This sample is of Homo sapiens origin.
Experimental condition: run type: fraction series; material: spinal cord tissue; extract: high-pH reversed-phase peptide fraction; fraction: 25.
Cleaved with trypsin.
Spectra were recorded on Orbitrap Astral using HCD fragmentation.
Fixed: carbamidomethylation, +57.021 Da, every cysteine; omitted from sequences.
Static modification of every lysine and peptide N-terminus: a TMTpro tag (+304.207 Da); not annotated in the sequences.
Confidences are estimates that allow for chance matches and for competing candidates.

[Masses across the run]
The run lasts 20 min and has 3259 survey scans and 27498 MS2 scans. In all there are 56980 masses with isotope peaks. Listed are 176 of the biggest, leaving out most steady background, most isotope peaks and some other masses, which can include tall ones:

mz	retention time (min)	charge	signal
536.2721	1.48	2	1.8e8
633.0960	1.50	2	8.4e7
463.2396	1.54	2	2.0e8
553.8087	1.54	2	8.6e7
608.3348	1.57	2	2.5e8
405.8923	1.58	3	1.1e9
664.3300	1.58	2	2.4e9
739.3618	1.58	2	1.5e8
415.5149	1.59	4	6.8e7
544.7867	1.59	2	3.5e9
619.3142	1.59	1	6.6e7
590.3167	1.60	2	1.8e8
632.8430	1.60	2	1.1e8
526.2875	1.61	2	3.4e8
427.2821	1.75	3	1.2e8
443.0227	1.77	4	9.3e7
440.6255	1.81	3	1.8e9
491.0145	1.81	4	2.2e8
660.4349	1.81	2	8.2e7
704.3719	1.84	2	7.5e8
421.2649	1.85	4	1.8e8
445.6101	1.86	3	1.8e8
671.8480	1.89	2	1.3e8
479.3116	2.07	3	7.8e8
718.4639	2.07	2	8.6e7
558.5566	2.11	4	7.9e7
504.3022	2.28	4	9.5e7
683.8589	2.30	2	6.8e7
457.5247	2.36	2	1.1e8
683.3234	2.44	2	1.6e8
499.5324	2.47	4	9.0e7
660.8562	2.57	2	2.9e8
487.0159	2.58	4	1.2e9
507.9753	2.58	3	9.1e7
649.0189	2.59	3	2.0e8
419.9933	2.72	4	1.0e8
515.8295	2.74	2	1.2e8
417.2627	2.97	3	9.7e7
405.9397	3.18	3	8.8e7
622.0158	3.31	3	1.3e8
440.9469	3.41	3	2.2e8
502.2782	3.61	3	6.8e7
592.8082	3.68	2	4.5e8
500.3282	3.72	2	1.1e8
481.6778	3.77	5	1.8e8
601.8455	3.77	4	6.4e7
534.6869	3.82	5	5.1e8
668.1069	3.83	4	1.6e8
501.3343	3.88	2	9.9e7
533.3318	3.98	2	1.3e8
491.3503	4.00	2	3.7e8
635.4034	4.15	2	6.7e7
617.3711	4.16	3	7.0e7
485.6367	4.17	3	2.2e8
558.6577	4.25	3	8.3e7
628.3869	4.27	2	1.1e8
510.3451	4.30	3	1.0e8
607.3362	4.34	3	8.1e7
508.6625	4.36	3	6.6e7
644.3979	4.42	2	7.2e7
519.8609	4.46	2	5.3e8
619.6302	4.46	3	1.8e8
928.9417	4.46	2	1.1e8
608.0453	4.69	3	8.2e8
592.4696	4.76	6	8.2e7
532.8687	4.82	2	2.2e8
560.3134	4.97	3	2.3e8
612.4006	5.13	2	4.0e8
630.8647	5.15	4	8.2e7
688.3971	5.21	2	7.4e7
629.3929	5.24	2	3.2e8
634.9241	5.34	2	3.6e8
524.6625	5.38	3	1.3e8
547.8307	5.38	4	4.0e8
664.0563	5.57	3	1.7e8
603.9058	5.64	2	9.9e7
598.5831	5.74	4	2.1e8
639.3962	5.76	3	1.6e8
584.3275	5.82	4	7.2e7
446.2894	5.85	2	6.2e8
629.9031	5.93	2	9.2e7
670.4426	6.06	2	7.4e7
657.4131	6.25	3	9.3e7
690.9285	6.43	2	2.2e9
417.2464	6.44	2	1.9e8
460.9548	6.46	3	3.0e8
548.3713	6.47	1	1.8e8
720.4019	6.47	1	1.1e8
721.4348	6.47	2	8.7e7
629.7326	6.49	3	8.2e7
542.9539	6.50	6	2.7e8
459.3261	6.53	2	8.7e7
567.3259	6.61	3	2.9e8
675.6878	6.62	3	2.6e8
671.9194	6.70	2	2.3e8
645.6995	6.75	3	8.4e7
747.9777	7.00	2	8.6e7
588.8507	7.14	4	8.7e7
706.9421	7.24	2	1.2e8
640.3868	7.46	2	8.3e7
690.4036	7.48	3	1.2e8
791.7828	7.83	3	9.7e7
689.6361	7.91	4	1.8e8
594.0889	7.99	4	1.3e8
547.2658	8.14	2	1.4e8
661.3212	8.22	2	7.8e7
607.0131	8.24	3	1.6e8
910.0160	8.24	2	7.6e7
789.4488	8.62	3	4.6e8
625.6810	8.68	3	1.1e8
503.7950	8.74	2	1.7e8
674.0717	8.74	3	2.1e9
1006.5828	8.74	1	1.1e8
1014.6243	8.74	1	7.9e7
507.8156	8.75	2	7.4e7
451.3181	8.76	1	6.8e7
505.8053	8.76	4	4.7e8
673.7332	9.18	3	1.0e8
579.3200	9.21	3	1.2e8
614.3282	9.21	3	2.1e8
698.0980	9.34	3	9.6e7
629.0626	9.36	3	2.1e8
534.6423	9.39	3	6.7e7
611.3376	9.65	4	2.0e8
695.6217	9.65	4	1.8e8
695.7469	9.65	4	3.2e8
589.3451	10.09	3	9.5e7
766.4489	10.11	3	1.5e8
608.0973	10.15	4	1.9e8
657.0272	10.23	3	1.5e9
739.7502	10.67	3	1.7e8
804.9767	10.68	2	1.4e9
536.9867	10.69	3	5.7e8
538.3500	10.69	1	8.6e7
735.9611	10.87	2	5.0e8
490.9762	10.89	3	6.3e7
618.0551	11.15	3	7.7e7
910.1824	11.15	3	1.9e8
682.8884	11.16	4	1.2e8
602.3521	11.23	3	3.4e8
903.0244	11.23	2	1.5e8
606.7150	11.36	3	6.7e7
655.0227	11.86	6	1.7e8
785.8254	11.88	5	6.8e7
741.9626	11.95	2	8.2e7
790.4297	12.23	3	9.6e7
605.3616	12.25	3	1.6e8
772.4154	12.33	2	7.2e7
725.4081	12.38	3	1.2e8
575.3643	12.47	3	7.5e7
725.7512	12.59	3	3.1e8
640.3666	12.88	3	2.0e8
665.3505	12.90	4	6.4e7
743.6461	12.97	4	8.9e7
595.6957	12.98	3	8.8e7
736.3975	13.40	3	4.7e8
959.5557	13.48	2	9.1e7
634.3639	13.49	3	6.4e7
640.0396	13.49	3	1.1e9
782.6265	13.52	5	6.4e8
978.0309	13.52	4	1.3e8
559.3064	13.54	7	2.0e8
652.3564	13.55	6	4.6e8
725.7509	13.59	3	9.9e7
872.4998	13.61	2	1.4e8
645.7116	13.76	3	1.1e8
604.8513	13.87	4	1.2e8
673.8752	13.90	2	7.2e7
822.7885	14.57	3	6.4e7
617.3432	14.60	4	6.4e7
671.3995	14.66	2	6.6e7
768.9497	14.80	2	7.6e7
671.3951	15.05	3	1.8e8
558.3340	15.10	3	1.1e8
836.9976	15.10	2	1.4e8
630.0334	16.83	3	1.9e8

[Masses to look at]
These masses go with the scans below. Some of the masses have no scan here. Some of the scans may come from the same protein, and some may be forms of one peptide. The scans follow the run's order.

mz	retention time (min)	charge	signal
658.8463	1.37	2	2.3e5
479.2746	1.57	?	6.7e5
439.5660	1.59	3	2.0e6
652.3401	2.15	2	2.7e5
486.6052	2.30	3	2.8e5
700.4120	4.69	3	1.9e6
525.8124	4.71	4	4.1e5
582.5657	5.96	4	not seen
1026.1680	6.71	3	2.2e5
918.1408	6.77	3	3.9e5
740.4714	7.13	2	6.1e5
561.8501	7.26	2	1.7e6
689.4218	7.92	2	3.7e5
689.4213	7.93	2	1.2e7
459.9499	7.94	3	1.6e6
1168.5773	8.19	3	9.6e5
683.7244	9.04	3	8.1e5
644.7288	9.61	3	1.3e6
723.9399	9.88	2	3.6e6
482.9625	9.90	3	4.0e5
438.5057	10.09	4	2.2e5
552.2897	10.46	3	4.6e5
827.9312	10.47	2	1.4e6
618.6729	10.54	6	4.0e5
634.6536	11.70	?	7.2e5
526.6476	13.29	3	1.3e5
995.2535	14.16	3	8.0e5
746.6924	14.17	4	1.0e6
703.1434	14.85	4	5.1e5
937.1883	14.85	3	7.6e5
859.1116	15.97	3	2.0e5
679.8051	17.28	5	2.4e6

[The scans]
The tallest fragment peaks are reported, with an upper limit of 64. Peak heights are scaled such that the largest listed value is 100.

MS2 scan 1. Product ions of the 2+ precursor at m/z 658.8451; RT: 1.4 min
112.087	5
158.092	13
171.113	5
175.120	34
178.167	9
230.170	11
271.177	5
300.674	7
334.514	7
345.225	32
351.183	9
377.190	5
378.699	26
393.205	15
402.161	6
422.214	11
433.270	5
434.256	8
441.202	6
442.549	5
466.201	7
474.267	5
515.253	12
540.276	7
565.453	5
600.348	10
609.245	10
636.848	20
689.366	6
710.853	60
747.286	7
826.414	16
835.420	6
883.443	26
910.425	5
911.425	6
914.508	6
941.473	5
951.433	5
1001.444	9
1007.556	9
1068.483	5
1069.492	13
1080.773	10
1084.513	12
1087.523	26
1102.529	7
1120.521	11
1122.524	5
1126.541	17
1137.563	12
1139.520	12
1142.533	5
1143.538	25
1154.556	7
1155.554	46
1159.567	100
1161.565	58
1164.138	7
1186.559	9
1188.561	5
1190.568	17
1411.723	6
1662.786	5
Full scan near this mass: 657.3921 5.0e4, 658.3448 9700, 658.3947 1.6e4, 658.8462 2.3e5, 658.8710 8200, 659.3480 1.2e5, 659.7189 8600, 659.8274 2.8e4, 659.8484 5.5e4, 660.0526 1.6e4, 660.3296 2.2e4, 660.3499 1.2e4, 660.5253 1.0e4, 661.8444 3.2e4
Annotation: 175.120 [y1 +R], 345.225 [y3 +GL], 474.267 [y4 +E], 689.366 [y6 +QS], 826.414 [y7 +H], 883.443 [y8 +G], 434.256 [b1 +E], 378.699 [b4(2+) +GHQ], 422.214 [b5(2+) +S], 515.253 [b7(2+) +EG], 158.092 [y1-17], 271.177 [y2-17], 600.348 [a3], 402.161 [internal QSEG], 112.087 [Imm-R-17]
Suggested sequence: EGHQSEGLR (confident, 99%)
Protein: 1-phosphatidylinositol 4,5-bisphosphate phosphodiesterase delta-3 (PLCD3, Q8N3E9)

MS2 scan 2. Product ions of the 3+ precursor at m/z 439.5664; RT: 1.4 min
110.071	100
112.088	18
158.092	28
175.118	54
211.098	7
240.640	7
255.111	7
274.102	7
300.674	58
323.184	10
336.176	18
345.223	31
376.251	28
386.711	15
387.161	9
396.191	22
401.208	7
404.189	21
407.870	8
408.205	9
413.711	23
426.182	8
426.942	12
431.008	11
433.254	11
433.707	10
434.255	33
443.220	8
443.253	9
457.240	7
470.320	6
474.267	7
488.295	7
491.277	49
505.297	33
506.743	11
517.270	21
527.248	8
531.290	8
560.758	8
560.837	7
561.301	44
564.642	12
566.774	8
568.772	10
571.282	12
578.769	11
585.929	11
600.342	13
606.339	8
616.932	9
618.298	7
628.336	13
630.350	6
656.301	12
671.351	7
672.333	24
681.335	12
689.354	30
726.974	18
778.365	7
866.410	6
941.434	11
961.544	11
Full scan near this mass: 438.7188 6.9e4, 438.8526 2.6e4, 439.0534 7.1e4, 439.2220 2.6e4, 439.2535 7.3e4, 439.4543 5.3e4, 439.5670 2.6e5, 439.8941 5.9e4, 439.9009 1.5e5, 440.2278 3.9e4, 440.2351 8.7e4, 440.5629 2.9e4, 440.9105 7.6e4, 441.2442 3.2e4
Same neutral mass as scan 1, at another charge and at about the same time. Recurring here: that scan's b1, y1, y3, y4 and y6.
Annotation: 175.118 [y1 +R], 345.223 [y3 +GL], 474.267 [y4 +E], 561.301 [y5 +S], 689.354 [y6 +Q], 413.711 [y7(2+) +H], 434.255 [b1 +E], 491.277 [b2 +G], 628.336 [b3 +H], 158.092 [y1-17], 457.240 [y4-17], 671.351 [y6-18], 672.333 [y6-17], 336.176 [y6-18(2+)], 866.410 [y8-17], 433.707 [y8-17(2+)], 600.342 [a3], 274.102 [internal SEG], 110.071 [Imm-H], 112.088 [Imm-R-17]
Suggested sequence: EGHQSEGLR (confident, 99%)
Protein: 1-phosphatidylinositol 4,5-bisphosphate phosphodiesterase delta-3 (PLCD3, Q8N3E9)

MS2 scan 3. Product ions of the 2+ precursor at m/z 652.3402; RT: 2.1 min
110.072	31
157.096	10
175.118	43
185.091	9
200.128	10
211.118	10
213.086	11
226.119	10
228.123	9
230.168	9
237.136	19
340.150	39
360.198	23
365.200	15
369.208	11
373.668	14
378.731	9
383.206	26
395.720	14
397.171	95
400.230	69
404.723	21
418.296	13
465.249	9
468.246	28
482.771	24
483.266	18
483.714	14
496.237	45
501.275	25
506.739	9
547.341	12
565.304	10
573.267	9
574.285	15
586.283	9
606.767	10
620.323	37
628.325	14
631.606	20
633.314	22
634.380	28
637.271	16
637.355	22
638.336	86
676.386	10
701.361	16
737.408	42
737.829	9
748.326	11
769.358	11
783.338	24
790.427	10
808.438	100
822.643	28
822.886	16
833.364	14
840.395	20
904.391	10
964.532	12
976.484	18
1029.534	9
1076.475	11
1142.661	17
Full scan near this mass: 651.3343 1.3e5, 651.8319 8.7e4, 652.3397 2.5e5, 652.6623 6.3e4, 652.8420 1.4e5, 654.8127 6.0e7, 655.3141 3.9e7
Annotation: none
Suggested sequence: unidentified

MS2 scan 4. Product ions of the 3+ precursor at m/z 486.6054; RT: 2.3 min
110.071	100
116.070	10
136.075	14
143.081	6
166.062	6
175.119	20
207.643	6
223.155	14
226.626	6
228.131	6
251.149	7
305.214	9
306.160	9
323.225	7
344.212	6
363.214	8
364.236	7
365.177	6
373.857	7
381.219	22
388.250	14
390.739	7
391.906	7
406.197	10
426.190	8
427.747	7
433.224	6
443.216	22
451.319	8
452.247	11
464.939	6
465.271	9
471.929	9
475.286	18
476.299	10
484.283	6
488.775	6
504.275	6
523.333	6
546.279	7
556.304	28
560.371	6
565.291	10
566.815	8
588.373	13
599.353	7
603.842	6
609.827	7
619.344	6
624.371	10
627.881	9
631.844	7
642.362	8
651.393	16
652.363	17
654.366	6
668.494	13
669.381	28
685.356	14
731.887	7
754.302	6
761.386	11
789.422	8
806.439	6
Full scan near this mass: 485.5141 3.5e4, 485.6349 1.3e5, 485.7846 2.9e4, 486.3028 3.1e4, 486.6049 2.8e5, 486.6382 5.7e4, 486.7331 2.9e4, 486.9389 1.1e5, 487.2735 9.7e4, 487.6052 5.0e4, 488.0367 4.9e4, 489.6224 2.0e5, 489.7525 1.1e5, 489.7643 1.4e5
Annotation: 175.119 [y1 +R], 306.160 [y2 +M], 443.216 [y3 +H], 556.304 [y4 +I], 669.381 [y5 +L], 806.439 [y6 +H], 452.247 [b1 +M(+15.99)], 652.363 [b3 +SI], 789.422 [b4 +H], 642.362 [b8(2+)], 426.190 [y3-17], 475.286 [b2-64], 624.371 [a3], 465.271 [p-64(3+)], 364.236 [internal IHL], 110.071 [Imm-H], 305.214 [intact tag]
Suggested sequence: M(+15.99)SIHLIHMR (confident, 99%)
Protein: HIG1 domain family member 1A, mitochondrial (HIGD1A, Q9Y241) (or a close relative)

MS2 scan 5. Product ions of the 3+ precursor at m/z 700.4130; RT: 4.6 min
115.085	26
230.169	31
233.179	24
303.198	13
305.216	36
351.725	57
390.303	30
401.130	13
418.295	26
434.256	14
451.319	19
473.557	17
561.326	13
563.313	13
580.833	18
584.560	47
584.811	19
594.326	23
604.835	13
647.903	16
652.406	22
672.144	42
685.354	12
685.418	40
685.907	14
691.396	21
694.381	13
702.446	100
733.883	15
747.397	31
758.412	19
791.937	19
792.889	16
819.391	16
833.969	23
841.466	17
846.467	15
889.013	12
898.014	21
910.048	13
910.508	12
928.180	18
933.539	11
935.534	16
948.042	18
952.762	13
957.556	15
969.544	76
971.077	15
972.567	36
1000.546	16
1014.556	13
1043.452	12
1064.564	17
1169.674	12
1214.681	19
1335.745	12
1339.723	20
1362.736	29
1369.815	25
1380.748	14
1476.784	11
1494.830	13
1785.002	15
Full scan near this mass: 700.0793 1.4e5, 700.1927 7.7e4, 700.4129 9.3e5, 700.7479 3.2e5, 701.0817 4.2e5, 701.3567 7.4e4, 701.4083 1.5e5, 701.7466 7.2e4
Annotation: 451.319 [y1 +K], 303.198 [y3(2+) +PG], 702.446 [y4 +P], 351.725 [y4(2+)], 841.466 [y13(2+)], 418.295 [b1 +I], 594.326 [b8(2+)], 1494.830 [b11 +PLP], 685.418 [y4-17], 1380.748 [b10-17], 390.303 [a1]
Suggested sequence: IGTPTRPCPLPPGK (fairly confident, 90%)
Protein: Epidermal growth factor receptor substrate 15 (EPS15, P42566)

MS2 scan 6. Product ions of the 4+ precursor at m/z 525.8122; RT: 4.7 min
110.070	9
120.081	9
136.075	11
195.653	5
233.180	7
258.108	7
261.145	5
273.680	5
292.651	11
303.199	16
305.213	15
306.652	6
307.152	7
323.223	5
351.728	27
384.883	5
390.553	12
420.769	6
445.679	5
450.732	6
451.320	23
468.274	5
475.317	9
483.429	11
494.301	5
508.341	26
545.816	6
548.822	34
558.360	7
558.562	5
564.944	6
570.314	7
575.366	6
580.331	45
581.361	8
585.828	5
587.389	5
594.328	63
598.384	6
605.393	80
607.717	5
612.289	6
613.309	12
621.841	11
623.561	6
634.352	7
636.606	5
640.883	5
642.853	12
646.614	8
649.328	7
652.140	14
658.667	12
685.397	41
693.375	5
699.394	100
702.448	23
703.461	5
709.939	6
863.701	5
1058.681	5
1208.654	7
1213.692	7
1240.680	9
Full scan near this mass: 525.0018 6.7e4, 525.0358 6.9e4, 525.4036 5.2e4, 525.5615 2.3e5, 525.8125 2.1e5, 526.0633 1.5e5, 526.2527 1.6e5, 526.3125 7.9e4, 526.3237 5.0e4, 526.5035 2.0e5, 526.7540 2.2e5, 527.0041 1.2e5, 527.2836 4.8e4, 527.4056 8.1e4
Annotation: 451.320 [y1 +K], 508.341 [y2 +G], 605.393 [y3 +P], 303.199 [y3(2+)], 702.448 [y4 +P], 351.728 [y4(2+)], 475.317 [b2 +IG], 594.328 [b8(2+)], 642.853 [b9(2+) +P], 699.394 [b10(2+) +L], 558.360 [b3-18], 585.828 [b8-17(2+)], 634.352 [b9-17(2+)], 612.289 [internal PTRPC], 305.213 [intact tag]
Suggested sequence: IGTPTRPCPLPPGK isolated at M+1 (confident, 99%)
Protein: Epidermal growth factor receptor substrate 15 (EPS15, P42566)

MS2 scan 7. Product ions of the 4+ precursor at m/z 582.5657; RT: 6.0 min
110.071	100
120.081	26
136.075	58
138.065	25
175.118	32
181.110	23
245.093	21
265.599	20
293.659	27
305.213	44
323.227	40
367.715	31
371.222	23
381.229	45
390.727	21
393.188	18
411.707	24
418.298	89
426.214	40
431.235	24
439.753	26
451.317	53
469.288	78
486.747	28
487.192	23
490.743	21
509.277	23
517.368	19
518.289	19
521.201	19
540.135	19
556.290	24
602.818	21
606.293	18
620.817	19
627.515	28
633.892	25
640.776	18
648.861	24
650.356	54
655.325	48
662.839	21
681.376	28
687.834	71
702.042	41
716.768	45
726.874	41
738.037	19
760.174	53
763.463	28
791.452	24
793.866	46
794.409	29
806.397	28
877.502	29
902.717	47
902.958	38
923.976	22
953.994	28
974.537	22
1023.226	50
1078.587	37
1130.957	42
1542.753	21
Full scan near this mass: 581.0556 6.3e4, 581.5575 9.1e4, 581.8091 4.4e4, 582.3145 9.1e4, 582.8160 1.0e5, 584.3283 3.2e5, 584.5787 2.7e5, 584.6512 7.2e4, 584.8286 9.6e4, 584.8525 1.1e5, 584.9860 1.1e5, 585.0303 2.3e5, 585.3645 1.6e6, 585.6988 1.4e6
Annotation: 175.118 [y1 +R], 431.235 [y3 +QQ], 681.376 [y5 +HL], 390.727 [y6(2+) +V], 877.502 [y7 +P], 418.298 [b1 +I], 110.071 [Imm-H], 136.075 [Imm-Y], 305.213 [intact tag]
Suggested sequence: IPYYNIHPM(+15.99)PVHLQQR isolated at M+1 (tentative, 50%) / other (tentative, 50%)
Protein: GDH/6PGL endoplasmic bifunctional protein (H6PD, O95479), if the peptide is right

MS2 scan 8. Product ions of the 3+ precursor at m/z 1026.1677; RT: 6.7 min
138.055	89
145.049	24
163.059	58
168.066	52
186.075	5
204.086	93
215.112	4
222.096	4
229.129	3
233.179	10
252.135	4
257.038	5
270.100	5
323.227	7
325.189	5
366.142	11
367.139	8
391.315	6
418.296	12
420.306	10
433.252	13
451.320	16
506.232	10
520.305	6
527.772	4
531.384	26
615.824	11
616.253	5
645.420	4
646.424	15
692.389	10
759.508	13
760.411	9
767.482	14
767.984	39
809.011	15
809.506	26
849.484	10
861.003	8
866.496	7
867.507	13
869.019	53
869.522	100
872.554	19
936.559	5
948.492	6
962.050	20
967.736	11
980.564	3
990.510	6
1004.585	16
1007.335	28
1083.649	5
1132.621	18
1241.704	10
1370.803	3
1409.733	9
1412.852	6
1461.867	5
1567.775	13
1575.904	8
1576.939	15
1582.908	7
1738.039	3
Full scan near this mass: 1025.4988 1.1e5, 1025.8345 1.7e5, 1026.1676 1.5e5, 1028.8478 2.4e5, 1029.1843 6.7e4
Annotation: 451.320 [y1 +K], 418.296 [b1 +L], 531.384 [b2 +L], 645.420 [b3 +N], 872.554 [b5 +IN], 1083.649 [b7 +PN], 138.055 [ox HexNAc fragment], 168.066 [ox HexNAc-2H2O], 186.075 [ox HexNAc-H2O], 204.086 [ox HexNAc], 366.142 [ox HexHexNAc], 767.482 [Y0(2+)], 869.019 [Y1(2+)], 1132.621 [Y4(2+)], 325.189 [internal INP], 646.424 [b3+i], 767.984 [Y0(2+)+i], 869.522 [Y1(2+)+i]
Suggested sequence: LLNINPN(+1540.53)K isolated at M+2 (fairly confident, 90%)
Protein: Lysosome-associated membrane glycoprotein 1 (LAMP1, P11279)

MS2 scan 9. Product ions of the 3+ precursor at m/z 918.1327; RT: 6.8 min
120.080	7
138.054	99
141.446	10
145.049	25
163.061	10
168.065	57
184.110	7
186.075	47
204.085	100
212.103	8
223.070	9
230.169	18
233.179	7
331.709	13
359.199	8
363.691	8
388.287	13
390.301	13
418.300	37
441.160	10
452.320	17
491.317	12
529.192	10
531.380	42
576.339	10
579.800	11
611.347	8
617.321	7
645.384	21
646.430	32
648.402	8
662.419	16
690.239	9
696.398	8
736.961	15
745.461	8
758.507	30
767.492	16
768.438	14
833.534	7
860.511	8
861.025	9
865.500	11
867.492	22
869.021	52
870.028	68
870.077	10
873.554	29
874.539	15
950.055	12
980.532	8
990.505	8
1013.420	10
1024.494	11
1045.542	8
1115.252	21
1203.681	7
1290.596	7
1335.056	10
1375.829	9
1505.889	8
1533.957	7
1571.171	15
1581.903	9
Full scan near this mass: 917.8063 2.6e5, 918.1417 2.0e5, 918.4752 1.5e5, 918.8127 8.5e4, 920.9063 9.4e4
Annotation: 662.419 [y3 +PNK], 331.709 [y3(2+)], 418.300 [b1 +L], 531.380 [b2 +L], 758.507 [b4 +NI], 645.384 [y3-17], 390.301 [a1], 138.054 [ox HexNAc fragment], 168.065 [ox HexNAc-2H2O], 186.075 [ox HexNAc-H2O], 204.085 [ox HexNAc], 767.492 [Y0(2+)], 869.021 [Y1(2+)], 1533.957 [Y0], 212.103 [internal NP]
Suggested sequence: LLNINPN(+1216.42)K isolated at M+2 (fairly confident, 90%)
Protein: Lysosome-associated membrane glycoprotein 1 (LAMP1, P11279)

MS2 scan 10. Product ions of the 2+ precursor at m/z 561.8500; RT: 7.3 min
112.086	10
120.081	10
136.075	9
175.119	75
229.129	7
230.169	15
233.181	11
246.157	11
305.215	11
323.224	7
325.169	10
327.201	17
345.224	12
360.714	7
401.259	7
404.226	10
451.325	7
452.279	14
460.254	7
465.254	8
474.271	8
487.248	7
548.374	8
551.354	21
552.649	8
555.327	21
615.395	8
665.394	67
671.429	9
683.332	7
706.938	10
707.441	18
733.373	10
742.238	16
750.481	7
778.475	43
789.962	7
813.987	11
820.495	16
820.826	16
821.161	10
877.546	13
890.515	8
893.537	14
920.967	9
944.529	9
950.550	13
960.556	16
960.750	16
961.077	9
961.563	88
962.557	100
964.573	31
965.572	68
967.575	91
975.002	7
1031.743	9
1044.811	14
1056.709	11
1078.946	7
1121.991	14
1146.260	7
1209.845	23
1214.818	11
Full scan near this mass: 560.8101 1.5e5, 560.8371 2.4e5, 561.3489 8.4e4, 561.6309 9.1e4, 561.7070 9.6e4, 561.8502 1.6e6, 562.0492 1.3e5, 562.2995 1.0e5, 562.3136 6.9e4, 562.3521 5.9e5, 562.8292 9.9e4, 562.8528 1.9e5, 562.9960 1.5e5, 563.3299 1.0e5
Annotation: 175.119 [y1 +R], 246.157 [y2 +A], 345.224 [y3 +V], 671.429 [y6 +VNL], 452.279 [b1 +F], 551.354 [b2 +V], 665.394 [b3 +N], 778.475 [b4 +L], 877.546 [b5 +V], 229.129 [y2-17], 555.327 [y5-17], 750.481 [a4], 327.201 [internal VNL], 112.086 [Imm-R-17], 120.081 [Imm-F], 305.215 [intact tag]
Suggested sequence: FVNLVAR (confident, 99%)
Protein: Sorting nexin-8 (SNX8, Q9Y5X2)

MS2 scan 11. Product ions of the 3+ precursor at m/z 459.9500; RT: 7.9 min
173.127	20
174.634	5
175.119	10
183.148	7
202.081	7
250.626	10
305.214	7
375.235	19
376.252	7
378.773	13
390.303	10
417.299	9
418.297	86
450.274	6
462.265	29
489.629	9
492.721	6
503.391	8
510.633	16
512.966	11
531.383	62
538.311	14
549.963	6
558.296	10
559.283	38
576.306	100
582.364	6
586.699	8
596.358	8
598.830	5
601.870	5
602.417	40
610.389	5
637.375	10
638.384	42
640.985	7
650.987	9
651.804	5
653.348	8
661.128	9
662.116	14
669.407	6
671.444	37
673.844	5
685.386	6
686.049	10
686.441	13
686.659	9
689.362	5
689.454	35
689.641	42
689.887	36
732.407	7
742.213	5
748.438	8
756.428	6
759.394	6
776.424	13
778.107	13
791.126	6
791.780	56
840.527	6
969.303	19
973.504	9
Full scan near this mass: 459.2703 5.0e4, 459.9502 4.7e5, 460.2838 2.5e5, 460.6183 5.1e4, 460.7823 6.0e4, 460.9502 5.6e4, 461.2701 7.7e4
Annotation: 175.119 [y1 +R], 375.235 [y3 +TV], 462.265 [y4 +S], 576.306 [y5 +N], 776.424 [y7 +SI], 418.297 [b1 +L], 531.383 [b2 +L], 602.417 [b3 +A], 689.454 [b4 +S], 558.296 [y5-18], 559.283 [y5-17], 759.394 [y7-17], 671.444 [b4-18], 390.303 [a1], 503.391 [a2], 202.081 [internal NS], 305.214 [intact tag]
Suggested sequence: LLASINSTVR (confident, 99%)
Protein: DNA damage-binding protein 1 (DDB1, Q16531)

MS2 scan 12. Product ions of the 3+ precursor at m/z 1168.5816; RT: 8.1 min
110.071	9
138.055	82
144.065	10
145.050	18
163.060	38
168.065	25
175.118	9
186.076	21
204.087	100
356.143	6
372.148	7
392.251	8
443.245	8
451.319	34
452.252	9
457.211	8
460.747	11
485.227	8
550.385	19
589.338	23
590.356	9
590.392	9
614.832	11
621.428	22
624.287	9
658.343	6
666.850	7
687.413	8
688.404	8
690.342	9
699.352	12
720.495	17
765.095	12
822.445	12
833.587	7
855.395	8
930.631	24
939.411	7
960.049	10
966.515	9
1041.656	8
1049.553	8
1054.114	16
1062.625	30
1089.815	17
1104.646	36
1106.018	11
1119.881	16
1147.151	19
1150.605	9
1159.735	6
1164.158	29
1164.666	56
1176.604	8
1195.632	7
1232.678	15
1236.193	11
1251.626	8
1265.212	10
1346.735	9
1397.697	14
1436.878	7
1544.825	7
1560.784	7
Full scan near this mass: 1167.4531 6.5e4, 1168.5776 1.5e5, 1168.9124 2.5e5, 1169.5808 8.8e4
Annotation: 451.319 [y1 +K], 550.385 [y2 +V], 621.428 [y3 +A], 720.495 [y4 +V], 833.587 [y5 +L], 930.631 [y6 +P], 1159.735 [y8 +TQ], 589.338 [b2 +FH], 688.404 [b3 +V], 1041.656 [y7-17], 1049.553 [b6-17], 1176.604 [b7-18], 138.055 [ox HexNAc fragment], 144.065 [ox HexNAc fragment], 168.065 [ox HexNAc-2H2O], 186.076 [ox HexNAc-H2O], 204.087 [ox HexNAc], 1062.625 [Y0(2+)], 1164.158 [Y1(2+)], 1346.735 [Y3(2+)], 110.071 [Imm-H], 1164.666 [Y1(2+)+i]
Suggested sequence: FHVN(+1378.48)YTQPLVAVK isolated at M+1 (fairly confident, 90%)
Protein: Sodium/potassium-transporting ATPase subunit beta-2 (ATP1B2, P14415)

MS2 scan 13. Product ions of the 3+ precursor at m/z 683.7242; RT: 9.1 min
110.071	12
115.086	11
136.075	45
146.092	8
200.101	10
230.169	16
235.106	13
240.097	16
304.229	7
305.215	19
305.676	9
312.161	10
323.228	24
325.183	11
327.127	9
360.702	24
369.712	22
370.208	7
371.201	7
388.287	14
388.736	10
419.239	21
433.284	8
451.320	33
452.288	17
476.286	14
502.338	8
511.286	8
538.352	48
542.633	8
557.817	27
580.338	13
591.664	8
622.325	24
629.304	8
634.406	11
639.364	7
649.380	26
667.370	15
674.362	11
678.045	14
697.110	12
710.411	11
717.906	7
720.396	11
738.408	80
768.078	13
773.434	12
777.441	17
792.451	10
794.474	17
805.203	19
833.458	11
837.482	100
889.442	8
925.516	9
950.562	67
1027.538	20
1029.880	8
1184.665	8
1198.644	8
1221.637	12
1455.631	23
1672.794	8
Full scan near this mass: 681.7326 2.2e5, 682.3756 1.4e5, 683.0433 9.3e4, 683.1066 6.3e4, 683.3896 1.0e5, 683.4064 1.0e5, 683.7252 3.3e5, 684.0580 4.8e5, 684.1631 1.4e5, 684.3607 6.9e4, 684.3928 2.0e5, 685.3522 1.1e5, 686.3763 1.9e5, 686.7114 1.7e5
Annotation: 451.320 [y1 +K], 538.352 [y2 +S], 794.474 [y4 +QQ], 452.288 [b1 +F], 580.338 [b2 +Q], 667.370 [b3 +S], 738.408 [b4 +A], 837.482 [b5 +V], 950.562 [b6 +L], 1184.665 [b8 +YA], 649.380 [y3-17], 777.441 [y4-17], 388.736 [y4-18(2+)], 720.396 [b4-18], 710.411 [a4], 678.045 [p-17(3+)], 200.101 [internal AQ], 235.106 [internal YA], 136.075 [Imm-Y], 305.215 [intact tag]
Suggested sequence: FQSAVLYAAQQSK (confident, 99%)
Protein: Beta-mannosidase (MANBA, O00462)

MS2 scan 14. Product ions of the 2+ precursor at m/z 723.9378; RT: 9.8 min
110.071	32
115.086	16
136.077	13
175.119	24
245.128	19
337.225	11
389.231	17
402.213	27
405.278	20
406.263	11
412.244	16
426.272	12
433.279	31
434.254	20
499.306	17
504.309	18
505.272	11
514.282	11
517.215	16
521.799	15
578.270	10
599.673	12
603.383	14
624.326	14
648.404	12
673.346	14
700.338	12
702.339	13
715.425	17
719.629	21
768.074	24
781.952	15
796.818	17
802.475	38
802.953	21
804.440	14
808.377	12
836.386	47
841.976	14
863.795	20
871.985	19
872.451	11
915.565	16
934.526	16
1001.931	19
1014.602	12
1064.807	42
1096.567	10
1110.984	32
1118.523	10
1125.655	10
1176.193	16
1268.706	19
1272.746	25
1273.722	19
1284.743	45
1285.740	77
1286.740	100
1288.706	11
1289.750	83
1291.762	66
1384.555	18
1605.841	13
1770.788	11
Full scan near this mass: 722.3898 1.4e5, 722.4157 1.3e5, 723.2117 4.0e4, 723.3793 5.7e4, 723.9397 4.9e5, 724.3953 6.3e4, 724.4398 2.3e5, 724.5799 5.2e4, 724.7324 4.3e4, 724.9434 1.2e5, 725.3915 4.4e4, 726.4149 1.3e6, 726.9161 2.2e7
Annotation: 175.119 [y1 +R], 1014.602 [y9], 433.279 [b1 +Q], 504.309 [b2 +A], 603.383 [b3 +V], 802.475 [b5 +AQ], 915.565 [b6 +I], 1272.746 [b9 +LPF], 402.213 [y3-17], 405.278 [a1], 715.425 [p-17(2+)]
Suggested sequence: QAVAQILPFR (confident, 99%)
Protein: GDH/6PGL endoplasmic bifunctional protein (H6PD, O95479)

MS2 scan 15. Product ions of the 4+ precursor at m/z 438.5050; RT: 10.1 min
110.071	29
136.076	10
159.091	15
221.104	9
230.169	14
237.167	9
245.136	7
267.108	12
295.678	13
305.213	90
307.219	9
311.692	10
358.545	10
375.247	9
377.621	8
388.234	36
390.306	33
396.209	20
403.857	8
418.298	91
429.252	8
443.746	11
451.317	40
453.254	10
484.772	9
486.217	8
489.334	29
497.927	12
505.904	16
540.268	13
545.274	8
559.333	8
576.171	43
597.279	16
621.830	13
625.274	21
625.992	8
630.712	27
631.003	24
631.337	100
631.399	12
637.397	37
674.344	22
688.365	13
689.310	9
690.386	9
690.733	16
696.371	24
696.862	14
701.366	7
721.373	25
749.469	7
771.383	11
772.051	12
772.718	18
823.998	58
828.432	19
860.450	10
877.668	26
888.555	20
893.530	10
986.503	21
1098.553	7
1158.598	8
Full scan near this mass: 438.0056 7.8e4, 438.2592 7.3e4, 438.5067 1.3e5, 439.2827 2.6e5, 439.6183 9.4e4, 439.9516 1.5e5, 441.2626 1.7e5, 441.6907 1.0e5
Annotation: none
Suggested sequence: unknown

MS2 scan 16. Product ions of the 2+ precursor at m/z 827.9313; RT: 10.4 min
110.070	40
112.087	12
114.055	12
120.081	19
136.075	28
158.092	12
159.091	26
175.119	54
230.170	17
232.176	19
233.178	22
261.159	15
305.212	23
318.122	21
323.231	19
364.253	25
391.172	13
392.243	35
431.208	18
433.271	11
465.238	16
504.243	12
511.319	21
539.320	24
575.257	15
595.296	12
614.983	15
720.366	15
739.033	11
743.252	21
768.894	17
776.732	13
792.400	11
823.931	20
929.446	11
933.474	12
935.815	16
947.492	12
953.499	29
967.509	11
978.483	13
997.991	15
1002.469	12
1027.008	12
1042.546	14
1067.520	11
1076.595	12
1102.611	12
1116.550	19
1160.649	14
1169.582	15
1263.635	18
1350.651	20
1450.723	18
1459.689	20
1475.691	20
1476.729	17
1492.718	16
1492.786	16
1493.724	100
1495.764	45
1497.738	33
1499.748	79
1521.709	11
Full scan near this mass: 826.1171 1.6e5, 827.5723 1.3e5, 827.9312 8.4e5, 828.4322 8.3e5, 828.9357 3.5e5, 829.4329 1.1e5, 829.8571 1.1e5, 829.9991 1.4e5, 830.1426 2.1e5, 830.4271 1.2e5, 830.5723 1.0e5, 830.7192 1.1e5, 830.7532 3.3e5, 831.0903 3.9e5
Annotation: 175.119 [y1 +R], 595.296 [y4 +FLC], 953.499 [y8], 1116.550 [y9 +Y], 1263.635 [y10 +F], 392.243 [b1 +S], 539.320 [b2 +F], 947.492 [b6], 158.092 [y1-17], 318.122 [y2-17], 431.208 [y3-17], 792.400 [y6-17], 1042.546 [b7-18], 364.253 [a1], 511.319 [a2], 112.087 [Imm-R-17], 120.081 [Imm-F], 136.075 [Imm-Y]
Suggested sequence: SFYGSTLFLCR (confident, 99%)
Protein: Fatty acid synthase (FASN, P49327)

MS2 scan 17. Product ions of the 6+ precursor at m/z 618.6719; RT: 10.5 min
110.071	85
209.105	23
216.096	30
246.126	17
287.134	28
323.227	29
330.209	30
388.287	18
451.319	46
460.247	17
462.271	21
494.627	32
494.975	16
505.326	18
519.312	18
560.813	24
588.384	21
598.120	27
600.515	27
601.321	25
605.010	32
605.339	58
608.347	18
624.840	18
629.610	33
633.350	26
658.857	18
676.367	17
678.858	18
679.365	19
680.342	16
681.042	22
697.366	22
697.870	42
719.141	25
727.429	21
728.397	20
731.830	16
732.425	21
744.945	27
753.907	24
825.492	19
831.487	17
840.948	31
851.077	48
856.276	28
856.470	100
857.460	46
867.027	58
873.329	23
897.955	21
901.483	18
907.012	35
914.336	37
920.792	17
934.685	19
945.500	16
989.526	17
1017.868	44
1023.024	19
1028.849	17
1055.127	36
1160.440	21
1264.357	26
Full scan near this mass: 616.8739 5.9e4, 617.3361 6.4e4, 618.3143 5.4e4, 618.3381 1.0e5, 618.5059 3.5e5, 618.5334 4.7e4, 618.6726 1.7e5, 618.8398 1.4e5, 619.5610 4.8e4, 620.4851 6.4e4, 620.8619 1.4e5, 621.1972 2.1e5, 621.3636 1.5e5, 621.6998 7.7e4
Annotation: 462.271 [y4], 825.492 [y7 +HLI], 560.813 [y10(2+) +TGH], 697.366 [y12(2+) +CL], 753.907 [y13(2+) +L], 519.312 [b2 +VD], 633.350 [b3 +N], 732.425 [b4 +V], 831.487 [b5 +V], 494.627 [b10(3+)], 907.012 [b13(2+) +YPA], 605.010 [b13(3+)], 681.042 [b15(3+) +VE], 608.347 [y11-18(2+)], 110.071 [Imm-H], 605.339 [b13(3+)+i], 697.870 [y12(2+)+i]
Suggested sequence: VDNVVLHRPFYPAVEGTLCLTGHHLILSSR isolated at M+2 (fairly confident, 85%) / other (doubtful, 15%)
Protein: Myotubularin-related protein 9 (MTMR9, Q96QG7)

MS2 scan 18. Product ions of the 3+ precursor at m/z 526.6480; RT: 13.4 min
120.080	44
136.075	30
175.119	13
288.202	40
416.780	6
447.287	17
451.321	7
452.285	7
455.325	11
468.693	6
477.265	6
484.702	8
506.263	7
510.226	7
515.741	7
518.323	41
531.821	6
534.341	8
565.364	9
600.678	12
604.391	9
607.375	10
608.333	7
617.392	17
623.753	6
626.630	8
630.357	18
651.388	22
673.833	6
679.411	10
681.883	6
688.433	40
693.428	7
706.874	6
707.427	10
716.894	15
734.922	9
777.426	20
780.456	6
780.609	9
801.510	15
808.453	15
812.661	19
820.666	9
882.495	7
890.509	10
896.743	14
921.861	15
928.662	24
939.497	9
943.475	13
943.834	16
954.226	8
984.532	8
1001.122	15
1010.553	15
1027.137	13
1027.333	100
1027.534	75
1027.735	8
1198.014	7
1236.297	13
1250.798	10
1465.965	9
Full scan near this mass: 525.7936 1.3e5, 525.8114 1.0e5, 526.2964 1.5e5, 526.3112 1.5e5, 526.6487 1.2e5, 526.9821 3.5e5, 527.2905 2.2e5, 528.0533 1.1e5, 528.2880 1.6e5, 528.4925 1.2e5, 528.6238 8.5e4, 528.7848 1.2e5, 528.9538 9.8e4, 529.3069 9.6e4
Annotation: 175.119 [y1 +R], 288.202 [y2 +I], 630.357 [y5 +NLD], 777.426 [y6 +F], 890.509 [y7 +L], 447.287 [b2 +AA], 518.323 [b3 +A], 617.392 [b4 +V], 688.433 [b5 +A], 801.510 [b6 +L], 120.080 [Imm-F]
Suggested sequence: AAAVALFNLDIR (confident, 99%)
Protein: GATOR2 complex protein MIOS (MIOS, Q9NXC5)

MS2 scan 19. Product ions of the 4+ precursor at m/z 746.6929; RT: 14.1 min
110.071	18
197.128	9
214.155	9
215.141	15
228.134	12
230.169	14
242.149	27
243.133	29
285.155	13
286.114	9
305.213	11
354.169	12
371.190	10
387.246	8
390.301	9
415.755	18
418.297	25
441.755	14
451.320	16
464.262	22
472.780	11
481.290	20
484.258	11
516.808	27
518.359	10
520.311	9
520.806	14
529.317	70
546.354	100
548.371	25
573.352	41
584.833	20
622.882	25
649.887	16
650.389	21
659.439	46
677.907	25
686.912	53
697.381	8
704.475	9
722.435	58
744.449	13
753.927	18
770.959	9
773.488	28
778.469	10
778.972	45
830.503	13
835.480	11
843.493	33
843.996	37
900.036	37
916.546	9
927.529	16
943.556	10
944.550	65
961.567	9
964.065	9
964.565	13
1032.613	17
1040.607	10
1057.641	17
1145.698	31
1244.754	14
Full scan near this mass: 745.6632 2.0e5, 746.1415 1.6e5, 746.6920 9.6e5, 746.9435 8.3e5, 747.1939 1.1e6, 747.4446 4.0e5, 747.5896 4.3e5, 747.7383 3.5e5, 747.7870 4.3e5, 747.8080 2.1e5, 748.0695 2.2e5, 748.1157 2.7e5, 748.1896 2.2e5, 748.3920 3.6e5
Annotation: 451.320 [y1 +K], 548.371 [y2 +P], 704.475 [y3 +R], 961.567 [y5 +QE], 481.290 [y5(2+)], 1032.613 [y6 +A], 516.808 [y6(2+)], 1145.698 [y7 +L], 573.352 [y7(2+)], 1244.754 [y8 +V], 622.882 [y8(2+)], 686.912 [y9(2+) +Q], 722.435 [y10(2+) +A], 778.972 [y11(2+) +L], 843.493 [y12(2+) +E], 900.036 [y13(2+) +L], 964.065 [y14(2+) +Q], 418.297 [b1 +L], 546.354 [b2 +Q], 659.439 [b3 +L], 773.488 [b4 +N], 830.503 [b5 +G], 944.550 [b6 +N], 1057.641 [b7 +L], 943.556 [y5-18], 472.780 [y5-17(2+)], 677.907 [y9-18(2+)], 927.529 [b6-17], 1040.607 [b7-17], 390.301 [a1], 518.359 [a2], 916.546 [a6], 214.155 [internal QL-28], 228.134 [internal LN], 242.149 [internal QL], 243.133 [internal LE], 285.155 [internal LNG], 286.114 [internal NGN], 371.190 [internal QLE], 305.213 [intact tag], 843.996 [y12(2+)+i], 964.565 [y14(2+)+i]
Suggested sequence: LQLNGNLQLELAQVLAQERPK (confident, 99%)
Protein: Fatty acid synthase (FASN, P49327)

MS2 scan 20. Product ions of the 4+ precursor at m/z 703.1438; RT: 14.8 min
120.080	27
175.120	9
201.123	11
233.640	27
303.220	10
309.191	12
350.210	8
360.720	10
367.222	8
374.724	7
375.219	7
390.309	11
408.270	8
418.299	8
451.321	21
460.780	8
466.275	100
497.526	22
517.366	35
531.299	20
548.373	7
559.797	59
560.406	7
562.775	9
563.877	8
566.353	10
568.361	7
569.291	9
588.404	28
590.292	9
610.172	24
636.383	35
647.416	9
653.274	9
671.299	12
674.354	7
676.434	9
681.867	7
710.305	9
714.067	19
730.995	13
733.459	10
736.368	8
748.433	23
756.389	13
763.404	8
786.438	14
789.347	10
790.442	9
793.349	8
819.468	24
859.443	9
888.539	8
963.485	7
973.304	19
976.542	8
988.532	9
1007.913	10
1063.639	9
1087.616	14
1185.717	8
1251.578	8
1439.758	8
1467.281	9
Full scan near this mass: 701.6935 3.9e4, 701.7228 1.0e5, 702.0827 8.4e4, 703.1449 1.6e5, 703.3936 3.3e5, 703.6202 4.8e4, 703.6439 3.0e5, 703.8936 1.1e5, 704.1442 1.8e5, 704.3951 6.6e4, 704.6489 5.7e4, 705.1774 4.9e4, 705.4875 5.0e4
Annotation: 175.120 [y1 +R], 466.275 [y4 +PPP], 233.640 [y4(2+)], 636.383 [y6 +AV], 1063.639 [y10], 418.299 [b1 +L], 517.366 [b2 +V], 588.404 [b3 +A], 748.433 [b4 +C], 819.468 [b5 +A], 390.309 [a1], 560.406 [a3]
Suggested sequence: LVACAQNGLEVSLSSLNLAVPPPR (fairly confident, 90%)
Protein: Epidermal growth factor receptor substrate 15 (EPS15, P42566)

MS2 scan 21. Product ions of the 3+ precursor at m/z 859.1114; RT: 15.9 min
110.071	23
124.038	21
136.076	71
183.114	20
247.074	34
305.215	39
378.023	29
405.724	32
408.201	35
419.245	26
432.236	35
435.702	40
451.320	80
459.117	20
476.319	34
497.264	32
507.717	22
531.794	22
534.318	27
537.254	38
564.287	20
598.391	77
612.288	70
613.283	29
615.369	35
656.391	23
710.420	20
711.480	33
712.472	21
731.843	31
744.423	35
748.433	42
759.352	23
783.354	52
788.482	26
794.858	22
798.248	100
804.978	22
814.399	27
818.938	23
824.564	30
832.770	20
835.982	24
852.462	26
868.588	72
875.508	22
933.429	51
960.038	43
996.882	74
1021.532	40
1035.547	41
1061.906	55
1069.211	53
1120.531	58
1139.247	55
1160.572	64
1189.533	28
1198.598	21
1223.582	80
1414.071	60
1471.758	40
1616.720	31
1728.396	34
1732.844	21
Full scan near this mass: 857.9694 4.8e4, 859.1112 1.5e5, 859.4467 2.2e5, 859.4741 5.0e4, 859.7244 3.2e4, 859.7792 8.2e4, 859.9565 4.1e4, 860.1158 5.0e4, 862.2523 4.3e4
Annotation: 451.320 [y1 +K], 598.391 [y2 +F], 711.480 [y3 +L], 824.564 [y4 +L], 748.433 [b4], 1223.582 [b8], 136.076 [Imm-Y], 305.215 [intact tag]
Suggested sequence: MVNVDMNDMYAYLLFK (fairly confident, 90%)
Protein: 1-phosphatidylinositol 4,5-bisphosphate phosphodiesterase delta-3 (PLCD3, Q8N3E9)

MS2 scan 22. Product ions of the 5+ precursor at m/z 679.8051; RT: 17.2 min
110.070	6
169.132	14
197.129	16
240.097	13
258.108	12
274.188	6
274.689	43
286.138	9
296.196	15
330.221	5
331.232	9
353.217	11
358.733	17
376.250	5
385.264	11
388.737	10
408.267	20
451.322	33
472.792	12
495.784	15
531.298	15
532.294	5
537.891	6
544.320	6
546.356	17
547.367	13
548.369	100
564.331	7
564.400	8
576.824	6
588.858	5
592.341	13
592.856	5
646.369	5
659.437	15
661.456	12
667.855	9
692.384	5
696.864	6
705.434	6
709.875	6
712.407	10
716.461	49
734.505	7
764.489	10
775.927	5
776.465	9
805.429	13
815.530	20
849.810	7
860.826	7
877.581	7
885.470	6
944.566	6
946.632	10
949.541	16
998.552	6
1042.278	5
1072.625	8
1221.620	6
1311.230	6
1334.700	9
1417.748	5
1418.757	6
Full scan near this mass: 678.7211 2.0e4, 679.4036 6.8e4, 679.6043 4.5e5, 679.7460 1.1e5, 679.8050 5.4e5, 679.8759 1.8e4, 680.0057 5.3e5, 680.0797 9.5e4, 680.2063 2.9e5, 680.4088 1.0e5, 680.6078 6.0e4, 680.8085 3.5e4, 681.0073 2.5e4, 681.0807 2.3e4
Annotation: 451.322 [y1 +K], 548.369 [y2 +P], 274.689 [y2(2+)], 661.456 [y3 +L], 331.232 [y3(2+)], 946.632 [y6 +ATI], 376.250 [b1 +A], 546.356 [b3 +LG], 659.437 [b4 +L], 716.461 [b5 +G], 815.530 [b6 +V], 944.566 [b7 +E], 1072.625 [b8 +Q], 169.132 [internal PV-28], 197.129 [internal PV], 240.097 [internal EQ-18], 258.108 [internal EQ], 286.138 [internal GVE], 296.196 [internal PVV], 110.070 [Imm-H]
Suggested sequence: ALGLGVEQLPVVFEDVVLHQATILPK isolated at M+1 (fairly confident, 90%)
Protein: Fatty acid synthase (FASN, P49327)

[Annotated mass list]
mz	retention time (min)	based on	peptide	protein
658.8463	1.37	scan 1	EGHQSEGLR	PLCD3
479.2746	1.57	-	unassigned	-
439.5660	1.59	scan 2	EGHQSEGLR	PLCD3
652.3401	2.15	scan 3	unassigned	-
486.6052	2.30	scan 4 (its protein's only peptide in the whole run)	M(+15.99)SIHLIHMR	HIGD1A (or a close relative) (rests on one peptide)
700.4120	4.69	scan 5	IGTPTRPCPLPPGK	EPS15
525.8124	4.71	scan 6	IGTPTRPCPLPPGK isolated at M+1	EPS15
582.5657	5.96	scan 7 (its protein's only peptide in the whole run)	IPYYNIHPM(+15.99)PVHLQQR isolated at M+1 (uncertain)	H6PD, if the peptide is right (rests on one peptide)
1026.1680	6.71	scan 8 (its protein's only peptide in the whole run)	LLNINPN(+1540.53)K isolated at M+2	LAMP1 (rests on one peptide)
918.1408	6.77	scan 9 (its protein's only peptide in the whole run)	LLNINPN(+1216.42)K isolated at M+2	LAMP1 (rests on one peptide)
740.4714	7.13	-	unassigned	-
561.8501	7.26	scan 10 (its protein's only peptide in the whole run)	FVNLVAR	SNX8 (rests on one peptide)
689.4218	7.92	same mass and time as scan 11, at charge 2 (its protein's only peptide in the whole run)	LLASINSTVR	DDB1 (rests on one peptide)
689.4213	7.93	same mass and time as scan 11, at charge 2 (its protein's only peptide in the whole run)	LLASINSTVR	DDB1 (rests on one peptide)
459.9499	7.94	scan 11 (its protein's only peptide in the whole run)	LLASINSTVR	DDB1 (rests on one peptide)
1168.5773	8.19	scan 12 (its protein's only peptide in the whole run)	FHVN(+1378.48)YTQPLVAVK isolated at M+1	ATP1B2 (rests on one peptide)
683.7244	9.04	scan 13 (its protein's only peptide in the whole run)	FQSAVLYAAQQSK	MANBA (rests on one peptide)
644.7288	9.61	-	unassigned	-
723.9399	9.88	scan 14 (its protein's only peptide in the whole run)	QAVAQILPFR	H6PD (rests on one peptide)
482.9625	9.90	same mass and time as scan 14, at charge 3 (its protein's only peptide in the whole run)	QAVAQILPFR	H6PD (rests on one peptide)
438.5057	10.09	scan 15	unassigned	-
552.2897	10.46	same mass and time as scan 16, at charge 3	SFYGSTLFLCR	FASN
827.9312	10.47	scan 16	SFYGSTLFLCR	FASN
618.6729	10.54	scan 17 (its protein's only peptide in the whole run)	VDNVVLHRPFYPAVEGTLCLTGHHLILSSR isolated at M+2	MTMR9 (rests on one peptide)
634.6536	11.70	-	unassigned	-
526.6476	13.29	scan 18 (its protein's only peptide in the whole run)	AAAVALFNLDIR	MIOS (rests on one peptide)
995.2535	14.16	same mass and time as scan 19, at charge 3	LQLNGNLQLELAQVLAQERPK	FASN
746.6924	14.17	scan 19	LQLNGNLQLELAQVLAQERPK	FASN
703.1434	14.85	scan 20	LVACAQNGLEVSLSSLNLAVPPPR	EPS15
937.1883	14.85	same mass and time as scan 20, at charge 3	LVACAQNGLEVSLSSLNLAVPPPR	EPS15
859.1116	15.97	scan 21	MVNVDMNDMYAYLLFK	PLCD3
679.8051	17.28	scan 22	ALGLGVEQLPVVFEDVVLHQATILPK isolated at M+1	FASN

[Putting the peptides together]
- Scans 1, 2 and 21: 2 peptides of 1-phosphatidylinositol 4,5-bisphosphate phosphodiesterase delta-3 (PLCD3, Q8N3E9). These scans cover residues 119-127 and 213-228 of its 789 residues.
- Scans 5, 6 and 20: 2 peptides of Epidermal growth factor receptor substrate 15 (EPS15, P42566). These scans cover residues 79-102 and 775-788 of its 896 residues.
- Scans 16, 19 and 22: 3 peptides of Fatty acid synthase (FASN, P49327). These scans cover residues 902-927, 1188-1208 and 1394-1404 of its 2511 residues.